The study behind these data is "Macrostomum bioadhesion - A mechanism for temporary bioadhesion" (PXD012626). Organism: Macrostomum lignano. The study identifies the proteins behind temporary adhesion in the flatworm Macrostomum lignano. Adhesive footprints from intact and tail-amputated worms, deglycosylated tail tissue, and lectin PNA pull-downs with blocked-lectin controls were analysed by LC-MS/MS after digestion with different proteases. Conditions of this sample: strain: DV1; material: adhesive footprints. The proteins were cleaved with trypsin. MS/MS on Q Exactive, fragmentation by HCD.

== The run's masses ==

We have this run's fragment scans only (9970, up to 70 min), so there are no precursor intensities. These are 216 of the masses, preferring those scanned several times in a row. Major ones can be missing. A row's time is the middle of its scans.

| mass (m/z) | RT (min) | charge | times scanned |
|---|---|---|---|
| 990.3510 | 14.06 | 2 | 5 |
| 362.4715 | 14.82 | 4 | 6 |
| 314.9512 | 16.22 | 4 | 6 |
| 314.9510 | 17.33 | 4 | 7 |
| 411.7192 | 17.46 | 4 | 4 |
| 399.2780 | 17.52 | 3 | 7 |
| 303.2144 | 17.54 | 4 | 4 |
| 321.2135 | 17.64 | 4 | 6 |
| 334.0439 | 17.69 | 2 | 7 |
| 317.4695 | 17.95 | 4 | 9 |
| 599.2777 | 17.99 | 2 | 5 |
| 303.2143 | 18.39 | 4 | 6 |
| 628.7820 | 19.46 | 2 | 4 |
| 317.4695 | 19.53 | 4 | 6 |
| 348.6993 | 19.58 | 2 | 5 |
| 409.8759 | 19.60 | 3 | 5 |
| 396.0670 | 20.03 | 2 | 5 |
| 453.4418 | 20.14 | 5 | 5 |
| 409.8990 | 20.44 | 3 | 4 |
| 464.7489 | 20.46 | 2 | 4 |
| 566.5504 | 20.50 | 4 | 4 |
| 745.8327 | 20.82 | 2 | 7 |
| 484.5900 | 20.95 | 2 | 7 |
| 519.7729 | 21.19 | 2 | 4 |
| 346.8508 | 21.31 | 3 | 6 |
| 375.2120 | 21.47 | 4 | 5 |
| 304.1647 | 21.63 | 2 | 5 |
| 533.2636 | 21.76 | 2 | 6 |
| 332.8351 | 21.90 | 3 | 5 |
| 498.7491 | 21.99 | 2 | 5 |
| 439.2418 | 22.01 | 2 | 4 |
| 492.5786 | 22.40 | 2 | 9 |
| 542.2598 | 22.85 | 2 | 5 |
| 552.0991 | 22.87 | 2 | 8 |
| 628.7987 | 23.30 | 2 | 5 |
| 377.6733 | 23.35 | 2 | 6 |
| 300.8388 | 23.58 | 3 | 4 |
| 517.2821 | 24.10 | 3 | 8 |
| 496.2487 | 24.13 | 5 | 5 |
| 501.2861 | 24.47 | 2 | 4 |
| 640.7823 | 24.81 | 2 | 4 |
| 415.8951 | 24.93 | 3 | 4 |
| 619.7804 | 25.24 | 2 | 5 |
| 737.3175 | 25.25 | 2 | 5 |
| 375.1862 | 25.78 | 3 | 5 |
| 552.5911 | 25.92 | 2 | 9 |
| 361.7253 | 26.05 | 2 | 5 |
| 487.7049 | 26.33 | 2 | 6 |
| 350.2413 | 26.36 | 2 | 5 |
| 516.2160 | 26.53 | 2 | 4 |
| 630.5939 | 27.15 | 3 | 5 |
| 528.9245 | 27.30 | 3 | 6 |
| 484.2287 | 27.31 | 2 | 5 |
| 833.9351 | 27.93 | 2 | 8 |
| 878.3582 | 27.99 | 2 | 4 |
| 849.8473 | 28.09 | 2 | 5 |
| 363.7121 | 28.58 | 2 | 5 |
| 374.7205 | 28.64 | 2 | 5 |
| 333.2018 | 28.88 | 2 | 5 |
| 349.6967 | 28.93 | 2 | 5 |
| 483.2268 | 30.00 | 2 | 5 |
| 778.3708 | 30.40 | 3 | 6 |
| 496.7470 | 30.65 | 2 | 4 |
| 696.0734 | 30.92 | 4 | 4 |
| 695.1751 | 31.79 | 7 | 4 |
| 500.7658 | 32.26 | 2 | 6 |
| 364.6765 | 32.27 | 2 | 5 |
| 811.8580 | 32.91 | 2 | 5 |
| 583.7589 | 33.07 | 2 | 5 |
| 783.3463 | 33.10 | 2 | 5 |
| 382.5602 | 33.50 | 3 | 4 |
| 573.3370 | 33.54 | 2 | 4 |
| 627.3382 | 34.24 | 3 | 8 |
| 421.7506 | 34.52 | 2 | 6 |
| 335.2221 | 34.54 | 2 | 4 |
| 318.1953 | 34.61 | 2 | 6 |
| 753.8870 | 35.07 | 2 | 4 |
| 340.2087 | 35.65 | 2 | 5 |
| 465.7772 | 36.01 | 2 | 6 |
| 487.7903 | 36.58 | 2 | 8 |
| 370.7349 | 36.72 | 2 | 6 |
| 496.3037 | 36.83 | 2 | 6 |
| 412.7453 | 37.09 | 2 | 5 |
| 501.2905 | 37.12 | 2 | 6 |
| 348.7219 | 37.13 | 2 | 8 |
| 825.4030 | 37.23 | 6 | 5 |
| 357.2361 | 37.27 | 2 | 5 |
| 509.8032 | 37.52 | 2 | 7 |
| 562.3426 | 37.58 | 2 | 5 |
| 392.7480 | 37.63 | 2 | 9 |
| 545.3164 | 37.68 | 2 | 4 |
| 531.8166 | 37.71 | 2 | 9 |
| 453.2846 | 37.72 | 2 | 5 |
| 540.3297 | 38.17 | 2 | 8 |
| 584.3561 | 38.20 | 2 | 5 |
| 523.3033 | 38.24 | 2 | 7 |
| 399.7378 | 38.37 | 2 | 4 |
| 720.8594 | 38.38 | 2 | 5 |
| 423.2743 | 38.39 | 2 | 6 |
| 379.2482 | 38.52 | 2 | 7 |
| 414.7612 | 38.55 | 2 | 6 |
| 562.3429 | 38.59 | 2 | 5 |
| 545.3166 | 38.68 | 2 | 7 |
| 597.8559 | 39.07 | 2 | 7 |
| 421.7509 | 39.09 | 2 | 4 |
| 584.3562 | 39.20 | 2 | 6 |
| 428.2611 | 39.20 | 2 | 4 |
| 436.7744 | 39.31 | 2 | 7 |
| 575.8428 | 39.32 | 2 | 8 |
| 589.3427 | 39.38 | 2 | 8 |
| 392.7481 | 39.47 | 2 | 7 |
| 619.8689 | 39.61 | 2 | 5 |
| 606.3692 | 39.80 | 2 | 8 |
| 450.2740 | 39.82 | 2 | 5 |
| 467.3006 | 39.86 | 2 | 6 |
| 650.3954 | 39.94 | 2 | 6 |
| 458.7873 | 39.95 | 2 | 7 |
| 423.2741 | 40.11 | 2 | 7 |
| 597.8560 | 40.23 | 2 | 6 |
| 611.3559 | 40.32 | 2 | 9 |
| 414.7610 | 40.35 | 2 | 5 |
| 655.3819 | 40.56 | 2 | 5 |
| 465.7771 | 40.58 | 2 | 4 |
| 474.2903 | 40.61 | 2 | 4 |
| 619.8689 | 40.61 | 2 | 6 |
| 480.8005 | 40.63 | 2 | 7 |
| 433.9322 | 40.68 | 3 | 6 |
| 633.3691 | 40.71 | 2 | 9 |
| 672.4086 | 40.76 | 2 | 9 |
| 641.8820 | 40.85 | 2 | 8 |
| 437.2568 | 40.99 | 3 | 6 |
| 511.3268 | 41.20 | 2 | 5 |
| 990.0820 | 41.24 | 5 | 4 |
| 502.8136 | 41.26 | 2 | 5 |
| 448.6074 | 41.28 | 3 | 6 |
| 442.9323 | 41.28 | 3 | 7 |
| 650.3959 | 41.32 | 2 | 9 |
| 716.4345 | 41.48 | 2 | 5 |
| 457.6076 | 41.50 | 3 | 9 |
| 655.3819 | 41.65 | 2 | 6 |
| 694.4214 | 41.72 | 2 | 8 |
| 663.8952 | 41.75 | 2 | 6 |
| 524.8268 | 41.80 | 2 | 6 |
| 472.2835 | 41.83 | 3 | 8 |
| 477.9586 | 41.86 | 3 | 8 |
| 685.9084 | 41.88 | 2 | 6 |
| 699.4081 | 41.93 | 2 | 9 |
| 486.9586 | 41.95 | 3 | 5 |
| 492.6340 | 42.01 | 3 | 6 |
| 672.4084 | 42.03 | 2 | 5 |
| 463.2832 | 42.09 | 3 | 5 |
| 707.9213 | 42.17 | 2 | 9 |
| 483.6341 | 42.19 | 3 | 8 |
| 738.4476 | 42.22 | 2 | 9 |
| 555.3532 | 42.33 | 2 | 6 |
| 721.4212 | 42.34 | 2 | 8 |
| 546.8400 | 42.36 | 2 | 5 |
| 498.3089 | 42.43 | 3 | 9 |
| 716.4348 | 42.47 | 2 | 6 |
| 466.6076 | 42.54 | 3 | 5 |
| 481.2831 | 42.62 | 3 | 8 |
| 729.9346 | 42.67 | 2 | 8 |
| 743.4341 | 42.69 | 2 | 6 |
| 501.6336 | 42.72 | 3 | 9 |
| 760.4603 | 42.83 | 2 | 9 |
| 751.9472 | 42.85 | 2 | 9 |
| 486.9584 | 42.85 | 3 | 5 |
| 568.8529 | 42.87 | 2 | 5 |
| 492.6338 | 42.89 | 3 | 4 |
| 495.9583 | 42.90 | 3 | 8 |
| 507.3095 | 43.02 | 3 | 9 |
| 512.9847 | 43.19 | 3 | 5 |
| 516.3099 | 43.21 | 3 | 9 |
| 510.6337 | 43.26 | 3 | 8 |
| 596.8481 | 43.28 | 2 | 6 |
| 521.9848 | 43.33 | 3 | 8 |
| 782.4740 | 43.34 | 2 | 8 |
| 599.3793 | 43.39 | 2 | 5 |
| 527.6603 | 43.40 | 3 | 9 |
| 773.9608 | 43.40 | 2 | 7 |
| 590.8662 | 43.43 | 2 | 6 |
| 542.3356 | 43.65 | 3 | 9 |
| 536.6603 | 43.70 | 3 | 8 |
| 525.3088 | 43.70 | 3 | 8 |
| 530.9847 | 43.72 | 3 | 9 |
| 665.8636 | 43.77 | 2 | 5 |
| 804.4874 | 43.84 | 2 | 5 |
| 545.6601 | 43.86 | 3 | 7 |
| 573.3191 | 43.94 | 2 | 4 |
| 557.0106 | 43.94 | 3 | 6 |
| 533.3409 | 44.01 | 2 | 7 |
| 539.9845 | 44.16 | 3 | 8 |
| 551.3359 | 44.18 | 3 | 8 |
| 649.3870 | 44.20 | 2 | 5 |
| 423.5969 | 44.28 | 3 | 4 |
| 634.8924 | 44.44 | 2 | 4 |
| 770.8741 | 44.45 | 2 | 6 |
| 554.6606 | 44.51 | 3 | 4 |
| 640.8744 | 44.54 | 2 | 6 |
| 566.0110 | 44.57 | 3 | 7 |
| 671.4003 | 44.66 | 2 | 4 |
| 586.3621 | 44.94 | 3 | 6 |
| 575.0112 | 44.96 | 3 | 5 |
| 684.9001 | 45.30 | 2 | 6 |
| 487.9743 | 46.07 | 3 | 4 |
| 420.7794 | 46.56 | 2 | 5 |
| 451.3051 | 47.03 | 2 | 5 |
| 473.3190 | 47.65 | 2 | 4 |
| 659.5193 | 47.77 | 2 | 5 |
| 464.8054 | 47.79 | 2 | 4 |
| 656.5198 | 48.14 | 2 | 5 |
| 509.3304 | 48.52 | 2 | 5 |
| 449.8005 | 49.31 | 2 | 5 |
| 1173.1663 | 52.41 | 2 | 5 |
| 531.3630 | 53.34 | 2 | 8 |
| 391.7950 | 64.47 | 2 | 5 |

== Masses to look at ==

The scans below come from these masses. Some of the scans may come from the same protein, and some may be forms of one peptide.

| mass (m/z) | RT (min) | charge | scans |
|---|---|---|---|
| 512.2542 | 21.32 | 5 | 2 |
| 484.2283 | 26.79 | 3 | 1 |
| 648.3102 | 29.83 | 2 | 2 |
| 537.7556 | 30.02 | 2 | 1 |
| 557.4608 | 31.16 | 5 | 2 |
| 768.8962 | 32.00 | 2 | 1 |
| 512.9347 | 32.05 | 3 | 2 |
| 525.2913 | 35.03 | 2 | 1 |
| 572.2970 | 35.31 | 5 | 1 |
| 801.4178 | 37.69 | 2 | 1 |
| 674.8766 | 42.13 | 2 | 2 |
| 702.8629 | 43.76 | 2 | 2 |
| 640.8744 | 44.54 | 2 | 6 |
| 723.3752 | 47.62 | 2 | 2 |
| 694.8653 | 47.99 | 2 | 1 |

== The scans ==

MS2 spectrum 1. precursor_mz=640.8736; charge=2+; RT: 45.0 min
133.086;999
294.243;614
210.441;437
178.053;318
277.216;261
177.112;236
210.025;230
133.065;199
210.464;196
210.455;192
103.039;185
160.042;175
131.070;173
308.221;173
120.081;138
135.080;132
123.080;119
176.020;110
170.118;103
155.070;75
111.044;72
Annotated peaks: -
Assignment: no reliable match

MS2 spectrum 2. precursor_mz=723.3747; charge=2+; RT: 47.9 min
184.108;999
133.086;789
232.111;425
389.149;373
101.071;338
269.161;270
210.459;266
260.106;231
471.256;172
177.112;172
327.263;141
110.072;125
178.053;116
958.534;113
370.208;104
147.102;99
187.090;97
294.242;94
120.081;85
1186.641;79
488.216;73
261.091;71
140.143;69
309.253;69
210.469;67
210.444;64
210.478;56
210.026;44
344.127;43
Annotated peaks:
* 269.161 = y2 +HI
* 370.208 = y3 +T
* 471.256 = y4 +T
* 958.534 = y8
* 1186.641 = y10 +EV
* 260.106 = b2 +(+57.02)-AM
* 389.149 = b3 +E
* 488.216 = b4 +V
* 101.071 = a1
* 232.111 = a2
* 261.091 = internal ME
* 110.072 = imm. H
* 120.081 = imm. F
Assignment: (+57.02)-AMEVFNLLTTHI (moderate, 70%)

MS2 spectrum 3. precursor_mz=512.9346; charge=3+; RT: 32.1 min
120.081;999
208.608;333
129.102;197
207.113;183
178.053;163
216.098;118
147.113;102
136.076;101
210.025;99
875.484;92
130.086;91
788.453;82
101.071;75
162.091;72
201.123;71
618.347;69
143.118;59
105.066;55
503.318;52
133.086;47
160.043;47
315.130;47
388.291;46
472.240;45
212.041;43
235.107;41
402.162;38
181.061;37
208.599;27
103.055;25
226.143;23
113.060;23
Annotated peaks:
* 147.113 = y1 +K
* 388.291 = y3 +KI
* 503.318 = y4 +D
* 618.347 = y5 +D
* 788.453 = y7 +GI
* 875.484 = y8 +S
* 235.107 = b2 +FS
* 129.102 = y1-18
* 130.086 = y1-17
* 207.113 = a2
* 201.123 = internal LS
* 216.098 = internal SQ
* 315.130 = internal QAD
* 402.162 = internal SQAD
* 472.240 = internal IDDK
* 101.071 = imm. Q
* 120.081 = imm. F
Assignment: FSQADLSGIDDKIK (very high, 99%)

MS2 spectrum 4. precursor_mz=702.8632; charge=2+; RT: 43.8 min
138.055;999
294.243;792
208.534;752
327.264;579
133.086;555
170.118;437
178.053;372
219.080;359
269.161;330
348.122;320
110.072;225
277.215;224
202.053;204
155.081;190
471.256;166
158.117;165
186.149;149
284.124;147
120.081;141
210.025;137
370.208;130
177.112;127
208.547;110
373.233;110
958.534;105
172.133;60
Annotated peaks:
* 269.161 = y2 +HI
* 370.208 = y3 +T
* 471.256 = y4 +T
* 958.534 = y8
* 219.080 = b2 +AM(+15.99)
* 348.122 = b3 +E
* 155.081 = b2-64
* 284.124 = b3-64
* 110.072 = imm. H
* 120.081 = imm. F
Assignment: AM(+15.99)EVFNLLTTHI (very high, 99%)

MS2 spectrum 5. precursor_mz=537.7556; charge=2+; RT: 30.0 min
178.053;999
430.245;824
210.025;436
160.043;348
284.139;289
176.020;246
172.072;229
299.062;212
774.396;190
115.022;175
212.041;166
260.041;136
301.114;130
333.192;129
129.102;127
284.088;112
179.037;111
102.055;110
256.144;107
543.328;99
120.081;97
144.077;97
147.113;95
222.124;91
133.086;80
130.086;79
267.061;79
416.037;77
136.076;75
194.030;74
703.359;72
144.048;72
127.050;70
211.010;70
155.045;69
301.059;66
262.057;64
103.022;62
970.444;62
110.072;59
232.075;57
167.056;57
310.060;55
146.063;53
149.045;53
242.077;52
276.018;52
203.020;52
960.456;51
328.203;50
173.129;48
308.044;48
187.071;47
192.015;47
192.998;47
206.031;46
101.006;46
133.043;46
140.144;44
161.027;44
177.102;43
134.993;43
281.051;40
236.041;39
Annotated peaks:
* 147.113 = y1 +K
* 333.192 = y2 +W
* 430.245 = y3 +P
* 543.328 = y4 +I
* 703.359 = y5 +C(+57.02)
* 774.396 = y6 +A
* 960.456 = y8 +GE
* 172.072 = b2 +NG
* 301.114 = b3 +E
* 129.102 = y1-18
* 130.086 = y1-17
* 155.045 = b2-17
* 284.088 = b3-17
* 144.077 = a2
* 102.055 = imm. E
* 133.043 = imm. C(cam)
Assignment: NGEAC(+57.02)IPWK (very high, 99%)

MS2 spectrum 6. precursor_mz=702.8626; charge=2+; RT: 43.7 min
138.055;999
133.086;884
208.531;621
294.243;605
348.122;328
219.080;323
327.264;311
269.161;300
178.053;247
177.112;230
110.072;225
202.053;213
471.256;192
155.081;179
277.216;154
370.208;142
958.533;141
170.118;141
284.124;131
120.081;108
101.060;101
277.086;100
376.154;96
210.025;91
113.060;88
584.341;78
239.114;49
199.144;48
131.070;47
Same precursor as scan 4 and at about the same time. Shared peaks include scan 4's b2, b3, y2, y3, y4 and y8.
Annotated peaks:
* 269.161 = y2 +HI
* 370.208 = y3 +T
* 471.256 = y4 +T
* 584.341 = y5 +L
* 958.533 = y8 +FNL
* 219.080 = b2 +AM(+15.99)
* 348.122 = b3 +E
* 155.081 = b2-64
* 284.124 = b3-64
* 376.154 = internal M(+15.99)EV
* 110.072 = imm. H
* 120.081 = imm. F
Assignment: AM(+15.99)EVFNLLTTHI (very high, 99%)

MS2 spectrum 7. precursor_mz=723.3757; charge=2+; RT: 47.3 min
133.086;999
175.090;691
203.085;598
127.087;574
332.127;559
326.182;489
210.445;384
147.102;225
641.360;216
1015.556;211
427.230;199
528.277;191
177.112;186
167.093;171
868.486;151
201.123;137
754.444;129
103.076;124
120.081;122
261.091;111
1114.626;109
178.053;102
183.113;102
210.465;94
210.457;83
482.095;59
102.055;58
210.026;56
Annotated peaks:
* 326.182 = y2 +H(+57.02)I
* 427.230 = y3 +T
* 528.277 = y4 +T
* 641.360 = y5 +L
* 754.444 = y6 +L
* 868.486 = y7 +N
* 1015.556 = y8 +F
* 1114.626 = y9 +V
* 203.085 = b2 +AM
* 332.127 = b3 +E
* 175.090 = a2
* 261.091 = internal ME
* 102.055 = imm. E
* 120.081 = imm. F
Assignment: AMEVFNLLTTH(+57.02)I (moderate, 75%)

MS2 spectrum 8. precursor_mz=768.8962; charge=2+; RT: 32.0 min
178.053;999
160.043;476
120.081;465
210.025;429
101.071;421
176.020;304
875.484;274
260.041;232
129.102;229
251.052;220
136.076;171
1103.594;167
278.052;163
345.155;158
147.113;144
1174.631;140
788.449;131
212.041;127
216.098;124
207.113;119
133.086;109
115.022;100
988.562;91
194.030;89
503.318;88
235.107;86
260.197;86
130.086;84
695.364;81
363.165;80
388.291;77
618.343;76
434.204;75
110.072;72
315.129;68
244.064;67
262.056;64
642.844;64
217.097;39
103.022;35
The same neutral mass as scan 3, in a different charge state and at about the same time. The peaks in common include that scan's b2, y1, y3, y4, y5, y7 and y8.
Annotated peaks:
* 147.113 = y1 +K
* 260.197 = y2 +I
* 388.291 = y3 +K
* 503.318 = y4 +D
* 618.343 = y5 +D
* 788.449 = y7 +GI
* 875.484 = y8 +S
* 988.562 = y9 +L
* 1103.594 = y10 +D
* 1174.631 = y11 +A
* 695.364 = y13^2 +SQ
* 235.107 = b2 +FS
* 363.165 = b3 +Q
* 434.204 = b4 +A
* 129.102 = y1-18
* 130.086 = y1-17
* 642.844 = y12-18^2
* 217.097 = b2-18
* 345.155 = b3-18
* 207.113 = a2
* 315.129 = internal QAD
* 101.071 = imm. Q
* 120.081 = imm. F
Assignment: FSQADLSGIDDKIK (very high, 99%)

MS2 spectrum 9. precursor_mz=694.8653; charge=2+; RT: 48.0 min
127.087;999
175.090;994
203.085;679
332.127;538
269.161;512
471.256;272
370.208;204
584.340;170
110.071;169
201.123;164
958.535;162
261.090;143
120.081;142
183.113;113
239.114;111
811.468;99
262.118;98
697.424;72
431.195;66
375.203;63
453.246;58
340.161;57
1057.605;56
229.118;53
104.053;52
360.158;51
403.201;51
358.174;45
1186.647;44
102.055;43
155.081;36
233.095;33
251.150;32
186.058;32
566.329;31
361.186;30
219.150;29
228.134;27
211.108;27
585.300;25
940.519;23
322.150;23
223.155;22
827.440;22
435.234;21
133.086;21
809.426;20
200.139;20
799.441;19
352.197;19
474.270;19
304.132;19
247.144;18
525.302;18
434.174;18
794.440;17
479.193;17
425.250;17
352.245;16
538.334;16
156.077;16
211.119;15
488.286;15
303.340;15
Relative to scan 6, this peptide measures about 15.99 Da lighter. Shared peaks include scan 6's y2, y3, y4, y5 and y8. Shifted by that mass: that scan's b2 to 203.085, b3 to 332.127.
Annotated peaks:
* 269.161 = y2 +HI
* 370.208 = y3 +T
* 471.256 = y4 +T
* 584.340 = y5 +L
* 697.424 = y6 +L
* 811.468 = y7 +N
* 958.535 = y8 +F
* 1057.605 = y9 +V
* 1186.647 = y10 +E
* 203.085 = b2 +AM
* 332.127 = b3 +E
* 431.195 = b4 +V
* 251.150 = y2-18
* 352.197 = y3-18
* 453.246 = y4-18
* 566.329 = y5-18
* 794.440 = y7-17
* 940.519 = y8-18
* 175.090 = a2
* 304.132 = a3
* 403.201 = a4
* 200.139 = internal NL-28
* 201.123 = internal EV-28
* 211.108 = internal EV-18
* 211.119 = internal TH-28
* 219.150 = internal VF-28
* 228.134 = internal NL
* 229.118 = internal EV
* 233.095 = internal ME-28
* 239.114 = internal TH
* 247.144 = internal VF
* 261.090 = internal ME
* 262.118 = internal FN
* 322.150 = internal TTH-18
* 340.161 = internal TTH
* 360.158 = internal MEV
* 361.186 = internal VFN
* 375.203 = internal FNL
* 474.270 = internal VFNL
* 488.286 = internal FNLL
* 102.055 = imm. E
* 104.053 = imm. M
* 110.071 = imm. H
* 120.081 = imm. F
Assignment: AMEVFNLLTTHI (very high, 99%)

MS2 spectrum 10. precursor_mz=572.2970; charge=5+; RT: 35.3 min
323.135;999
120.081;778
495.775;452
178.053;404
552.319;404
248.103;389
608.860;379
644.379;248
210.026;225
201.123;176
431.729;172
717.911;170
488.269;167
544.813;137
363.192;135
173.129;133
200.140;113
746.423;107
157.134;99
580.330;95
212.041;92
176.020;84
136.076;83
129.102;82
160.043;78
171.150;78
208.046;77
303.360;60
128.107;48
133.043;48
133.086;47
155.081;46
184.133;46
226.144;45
Annotated peaks: -
Assignment: unassigned

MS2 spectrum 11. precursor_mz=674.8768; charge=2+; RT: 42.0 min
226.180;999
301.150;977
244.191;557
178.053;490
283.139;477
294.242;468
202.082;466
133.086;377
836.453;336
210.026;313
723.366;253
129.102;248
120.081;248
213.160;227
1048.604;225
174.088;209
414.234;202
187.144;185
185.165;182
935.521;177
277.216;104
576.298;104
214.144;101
Annotated peaks:
* 576.298 = y6
* 723.366 = y7 +F
* 836.453 = y8 +L
* 935.521 = y9 +V
* 1048.604 = y10 +L
* 202.082 = b2 +NS
* 301.150 = b3 +V
* 414.234 = b4 +L
* 129.102 = y1-18
* 283.139 = b3-18
* 174.088 = a2
* 185.165 = internal VL-28
* 213.160 = internal VL
* 120.081 = imm. F
Assignment: NSVLVLFTDAAAK (very high, 99%)

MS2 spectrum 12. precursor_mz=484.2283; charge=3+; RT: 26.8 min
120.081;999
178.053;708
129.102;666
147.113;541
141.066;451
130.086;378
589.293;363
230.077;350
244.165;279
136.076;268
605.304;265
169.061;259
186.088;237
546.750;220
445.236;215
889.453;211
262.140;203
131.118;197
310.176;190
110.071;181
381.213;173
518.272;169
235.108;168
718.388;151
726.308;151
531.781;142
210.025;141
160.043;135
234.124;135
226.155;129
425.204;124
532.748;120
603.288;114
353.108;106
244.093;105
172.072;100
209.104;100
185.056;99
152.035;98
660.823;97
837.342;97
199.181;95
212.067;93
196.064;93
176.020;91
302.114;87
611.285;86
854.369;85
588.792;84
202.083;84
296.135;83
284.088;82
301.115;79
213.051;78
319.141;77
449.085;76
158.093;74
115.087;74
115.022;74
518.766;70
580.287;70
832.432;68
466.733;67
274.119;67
Annotated peaks:
* 147.113 = y1 +K
* 310.176 = y2 +Y
* 381.213 = y3 +A
* 518.272 = y4 +H
* 605.304 = y5 +S
* 718.388 = y6 +L
* 832.432 = y7 +N
* 889.453 = y8 +G
* 518.766 = y9^2 +F
* 186.088 = b2 +AN
* 301.115 = b3 +D
* 129.102 = y1-18
* 130.086 = y1-17
* 169.061 = b2-17
* 284.088 = b3-17
* 158.093 = a2
* 296.135 = internal SHA
* 319.141 = internal NFG
* 110.071 = imm. H
* 120.081 = imm. F
* 136.076 = imm. Y
Assignment: ANDNFGNLSHAYK (very high, 99%)
Further peaks fit a co-eluting peptide: IQDWYDK, 2+, precursor 484.23. Ions: y2 262.140, y3 425.204, y4 611.285, y5 726.308, y6 854.369

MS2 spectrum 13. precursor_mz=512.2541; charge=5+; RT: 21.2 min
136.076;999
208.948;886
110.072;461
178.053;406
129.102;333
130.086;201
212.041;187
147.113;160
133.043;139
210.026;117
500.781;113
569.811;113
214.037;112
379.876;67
Annotated peaks: -
Assignment: no confident match

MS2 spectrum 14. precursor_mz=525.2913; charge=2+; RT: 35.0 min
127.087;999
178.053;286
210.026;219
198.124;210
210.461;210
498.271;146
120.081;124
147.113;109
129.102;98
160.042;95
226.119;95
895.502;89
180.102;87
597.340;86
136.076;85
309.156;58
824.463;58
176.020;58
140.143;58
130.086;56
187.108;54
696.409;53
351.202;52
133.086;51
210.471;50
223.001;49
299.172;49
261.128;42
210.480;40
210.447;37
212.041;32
Annotated peaks: -
Assignment: unassigned

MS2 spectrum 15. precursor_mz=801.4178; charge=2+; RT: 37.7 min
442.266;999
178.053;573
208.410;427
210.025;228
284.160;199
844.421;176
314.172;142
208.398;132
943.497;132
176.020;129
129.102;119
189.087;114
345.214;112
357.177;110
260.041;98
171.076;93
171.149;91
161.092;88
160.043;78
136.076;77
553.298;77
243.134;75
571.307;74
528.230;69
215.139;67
Annotated peaks:
* 345.214 = y3 +PTK
* 442.266 = y4 +P
* 571.307 = y5 +E
* 844.421 = y7 +C(+57.02)I
* 943.497 = y8 +V
* 189.087 = b2 +TS
* 129.102 = y1-18
* 553.298 = y5-18
* 171.076 = b2-18
* 284.160 = b3-18
* 528.230 = b5-17
* 161.092 = a2
* 215.139 = internal IE-28
* 243.134 = internal IE
* 357.177 = internal IEN
Assignment: TSIENLVC(+57.02)IEPPTK at M+1 (high, 90%)

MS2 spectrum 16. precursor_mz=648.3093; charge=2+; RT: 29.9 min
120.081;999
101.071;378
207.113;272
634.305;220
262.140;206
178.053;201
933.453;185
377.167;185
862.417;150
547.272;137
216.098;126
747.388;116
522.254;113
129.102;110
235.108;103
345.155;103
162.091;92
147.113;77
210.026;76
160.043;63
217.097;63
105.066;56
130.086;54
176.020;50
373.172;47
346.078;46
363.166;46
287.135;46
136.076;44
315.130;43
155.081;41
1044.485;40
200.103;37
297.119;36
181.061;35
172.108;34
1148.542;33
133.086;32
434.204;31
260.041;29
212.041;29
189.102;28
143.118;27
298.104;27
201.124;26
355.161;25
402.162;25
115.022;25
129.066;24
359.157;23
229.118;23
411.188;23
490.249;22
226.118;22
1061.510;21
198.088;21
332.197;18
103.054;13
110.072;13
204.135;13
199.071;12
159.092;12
Relative to scan 8, the neutral mass is about 241.17 Da lighter. Shared peaks include scan 8's b2, b3, b4 and y1. Moved by the same mass: that scan's y4 to 262.140 (y2 here), y5 to 377.167 (y3 here), y7 to 547.272 (y5 here), y8 to 634.305 (y6 here), y9 to 747.388 (y7 here).
Annotated peaks:
* 147.113 = y1 +K
* 262.140 = y2 +D
* 377.167 = y3 +D
* 490.249 = y4 +I
* 547.272 = y5 +G
* 634.305 = y6 +S
* 747.388 = y7 +L
* 862.417 = y8 +D
* 933.453 = y9 +A
* 1061.510 = y10 +Q
* 1148.542 = y11 +S
* 235.108 = b2 +FS
* 363.166 = b3 +Q
* 434.204 = b4 +A
* 129.102 = y1-18
* 130.086 = y1-17
* 359.157 = y3-18
* 1044.485 = y10-17
* 522.254 = y10-18^2
* 217.097 = b2-18
* 345.155 = b3-18
* 207.113 = a2
* 172.108 = internal QA-28
* 198.088 = internal SQ-18
* 200.103 = internal QA
* 201.124 = internal LS
* 216.098 = internal SQ
* 229.118 = internal DL
* 287.135 = internal SQA
* 315.130 = internal QAD
* 373.172 = internal DLSG
* 402.162 = internal SQAD
* 101.071 = imm. Q
* 120.081 = imm. F
Assignment: FSQADLSGIDDK (very high, 99%)

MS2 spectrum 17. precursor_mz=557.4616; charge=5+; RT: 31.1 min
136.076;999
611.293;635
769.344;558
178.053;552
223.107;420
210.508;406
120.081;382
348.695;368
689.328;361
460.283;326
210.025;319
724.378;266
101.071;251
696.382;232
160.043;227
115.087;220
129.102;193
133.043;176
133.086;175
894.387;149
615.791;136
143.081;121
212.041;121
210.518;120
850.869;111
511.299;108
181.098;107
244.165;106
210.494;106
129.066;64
Annotated peaks: -
Assignment: no peptide assigned

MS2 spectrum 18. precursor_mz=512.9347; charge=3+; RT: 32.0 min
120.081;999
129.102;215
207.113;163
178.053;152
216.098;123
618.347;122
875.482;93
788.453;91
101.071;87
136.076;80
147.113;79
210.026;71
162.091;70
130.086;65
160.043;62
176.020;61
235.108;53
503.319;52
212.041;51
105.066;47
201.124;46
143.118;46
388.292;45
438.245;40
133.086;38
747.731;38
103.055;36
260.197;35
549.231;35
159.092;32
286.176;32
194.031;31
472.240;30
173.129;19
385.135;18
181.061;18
The same precursor as scan 3 and at about the same time. The peaks in common include that scan's b2, y1, y3, y4, y5, y7 and y8.
Annotated peaks:
* 147.113 = y1 +K
* 260.197 = y2 +I
* 388.292 = y3 +K
* 503.319 = y4 +D
* 618.347 = y5 +D
* 788.453 = y7 +GI
* 875.482 = y8 +S
* 438.245 = y8^2
* 235.108 = b2 +FS
* 549.231 = b5 +QAD
* 129.102 = y1-18
* 130.086 = y1-17
* 207.113 = a2
* 173.129 = internal LS-28
* 201.124 = internal LS
* 216.098 = internal SQ
* 472.240 = internal IDDK
* 101.071 = imm. Q
* 120.081 = imm. F
Assignment: FSQADLSGIDDKIK (very high, 99%)

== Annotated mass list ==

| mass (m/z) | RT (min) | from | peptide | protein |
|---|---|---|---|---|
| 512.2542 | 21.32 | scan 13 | unknown | - |
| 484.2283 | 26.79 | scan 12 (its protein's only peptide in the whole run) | ANDNFGNLSHAYK | Uncharacterized protein (A0A267EIW4) (rests on one peptide) |
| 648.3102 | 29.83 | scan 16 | FSQADLSGIDDK | SUEL-type lectin domain-containing protein (A0A1I8G2Y1) |
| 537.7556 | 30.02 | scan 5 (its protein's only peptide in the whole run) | NGEAC(+57.02)IPWK | ShKT domain-containing protein (A0A1I8IW12) (rests on one peptide) |
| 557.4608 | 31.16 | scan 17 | unknown | - |
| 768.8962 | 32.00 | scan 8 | FSQADLSGIDDKIK | SUEL-type lectin domain-containing protein (A0A1I8G2Y1) |
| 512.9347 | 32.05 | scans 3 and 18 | FSQADLSGIDDKIK | SUEL-type lectin domain-containing protein (A0A1I8G2Y1) |
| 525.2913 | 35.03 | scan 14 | unknown | - |
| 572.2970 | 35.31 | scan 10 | unknown | - |
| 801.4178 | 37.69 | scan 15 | TSIENLVC(+57.02)IEPPTK at M+1 | VWFA domain-containing protein (A0A1I8H6R5) |
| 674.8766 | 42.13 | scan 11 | NSVLVLFTDAAAK | VWFA domain-containing protein (A0A1I8H6R5) |
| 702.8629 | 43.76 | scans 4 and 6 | AM(+15.99)EVFNLLTTHI | WSC domain-containing protein (A0A267GGD4) |
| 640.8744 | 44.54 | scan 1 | unknown | - |
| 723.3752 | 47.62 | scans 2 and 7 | AMEVFNLLTTH(+57.02)I (uncertain) | WSC domain-containing protein (A0A267GGD4), if the peptide is right |
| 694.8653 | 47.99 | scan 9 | AMEVFNLLTTHI | WSC domain-containing protein (A0A267GGD4) |

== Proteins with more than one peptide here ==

- Scans 3, 8, 16 and 18: 2 peptides of SUEL-type lectin domain-containing protein (A0A1I8G2Y1). These scans cover residues 2467-2480 of its 2970 residues.
- Scans 11 and 15: 2 peptides of VWFA domain-containing protein (A0A1I8H6R5). These scans cover residues 262-275 and 395-407 of its 1413 residues.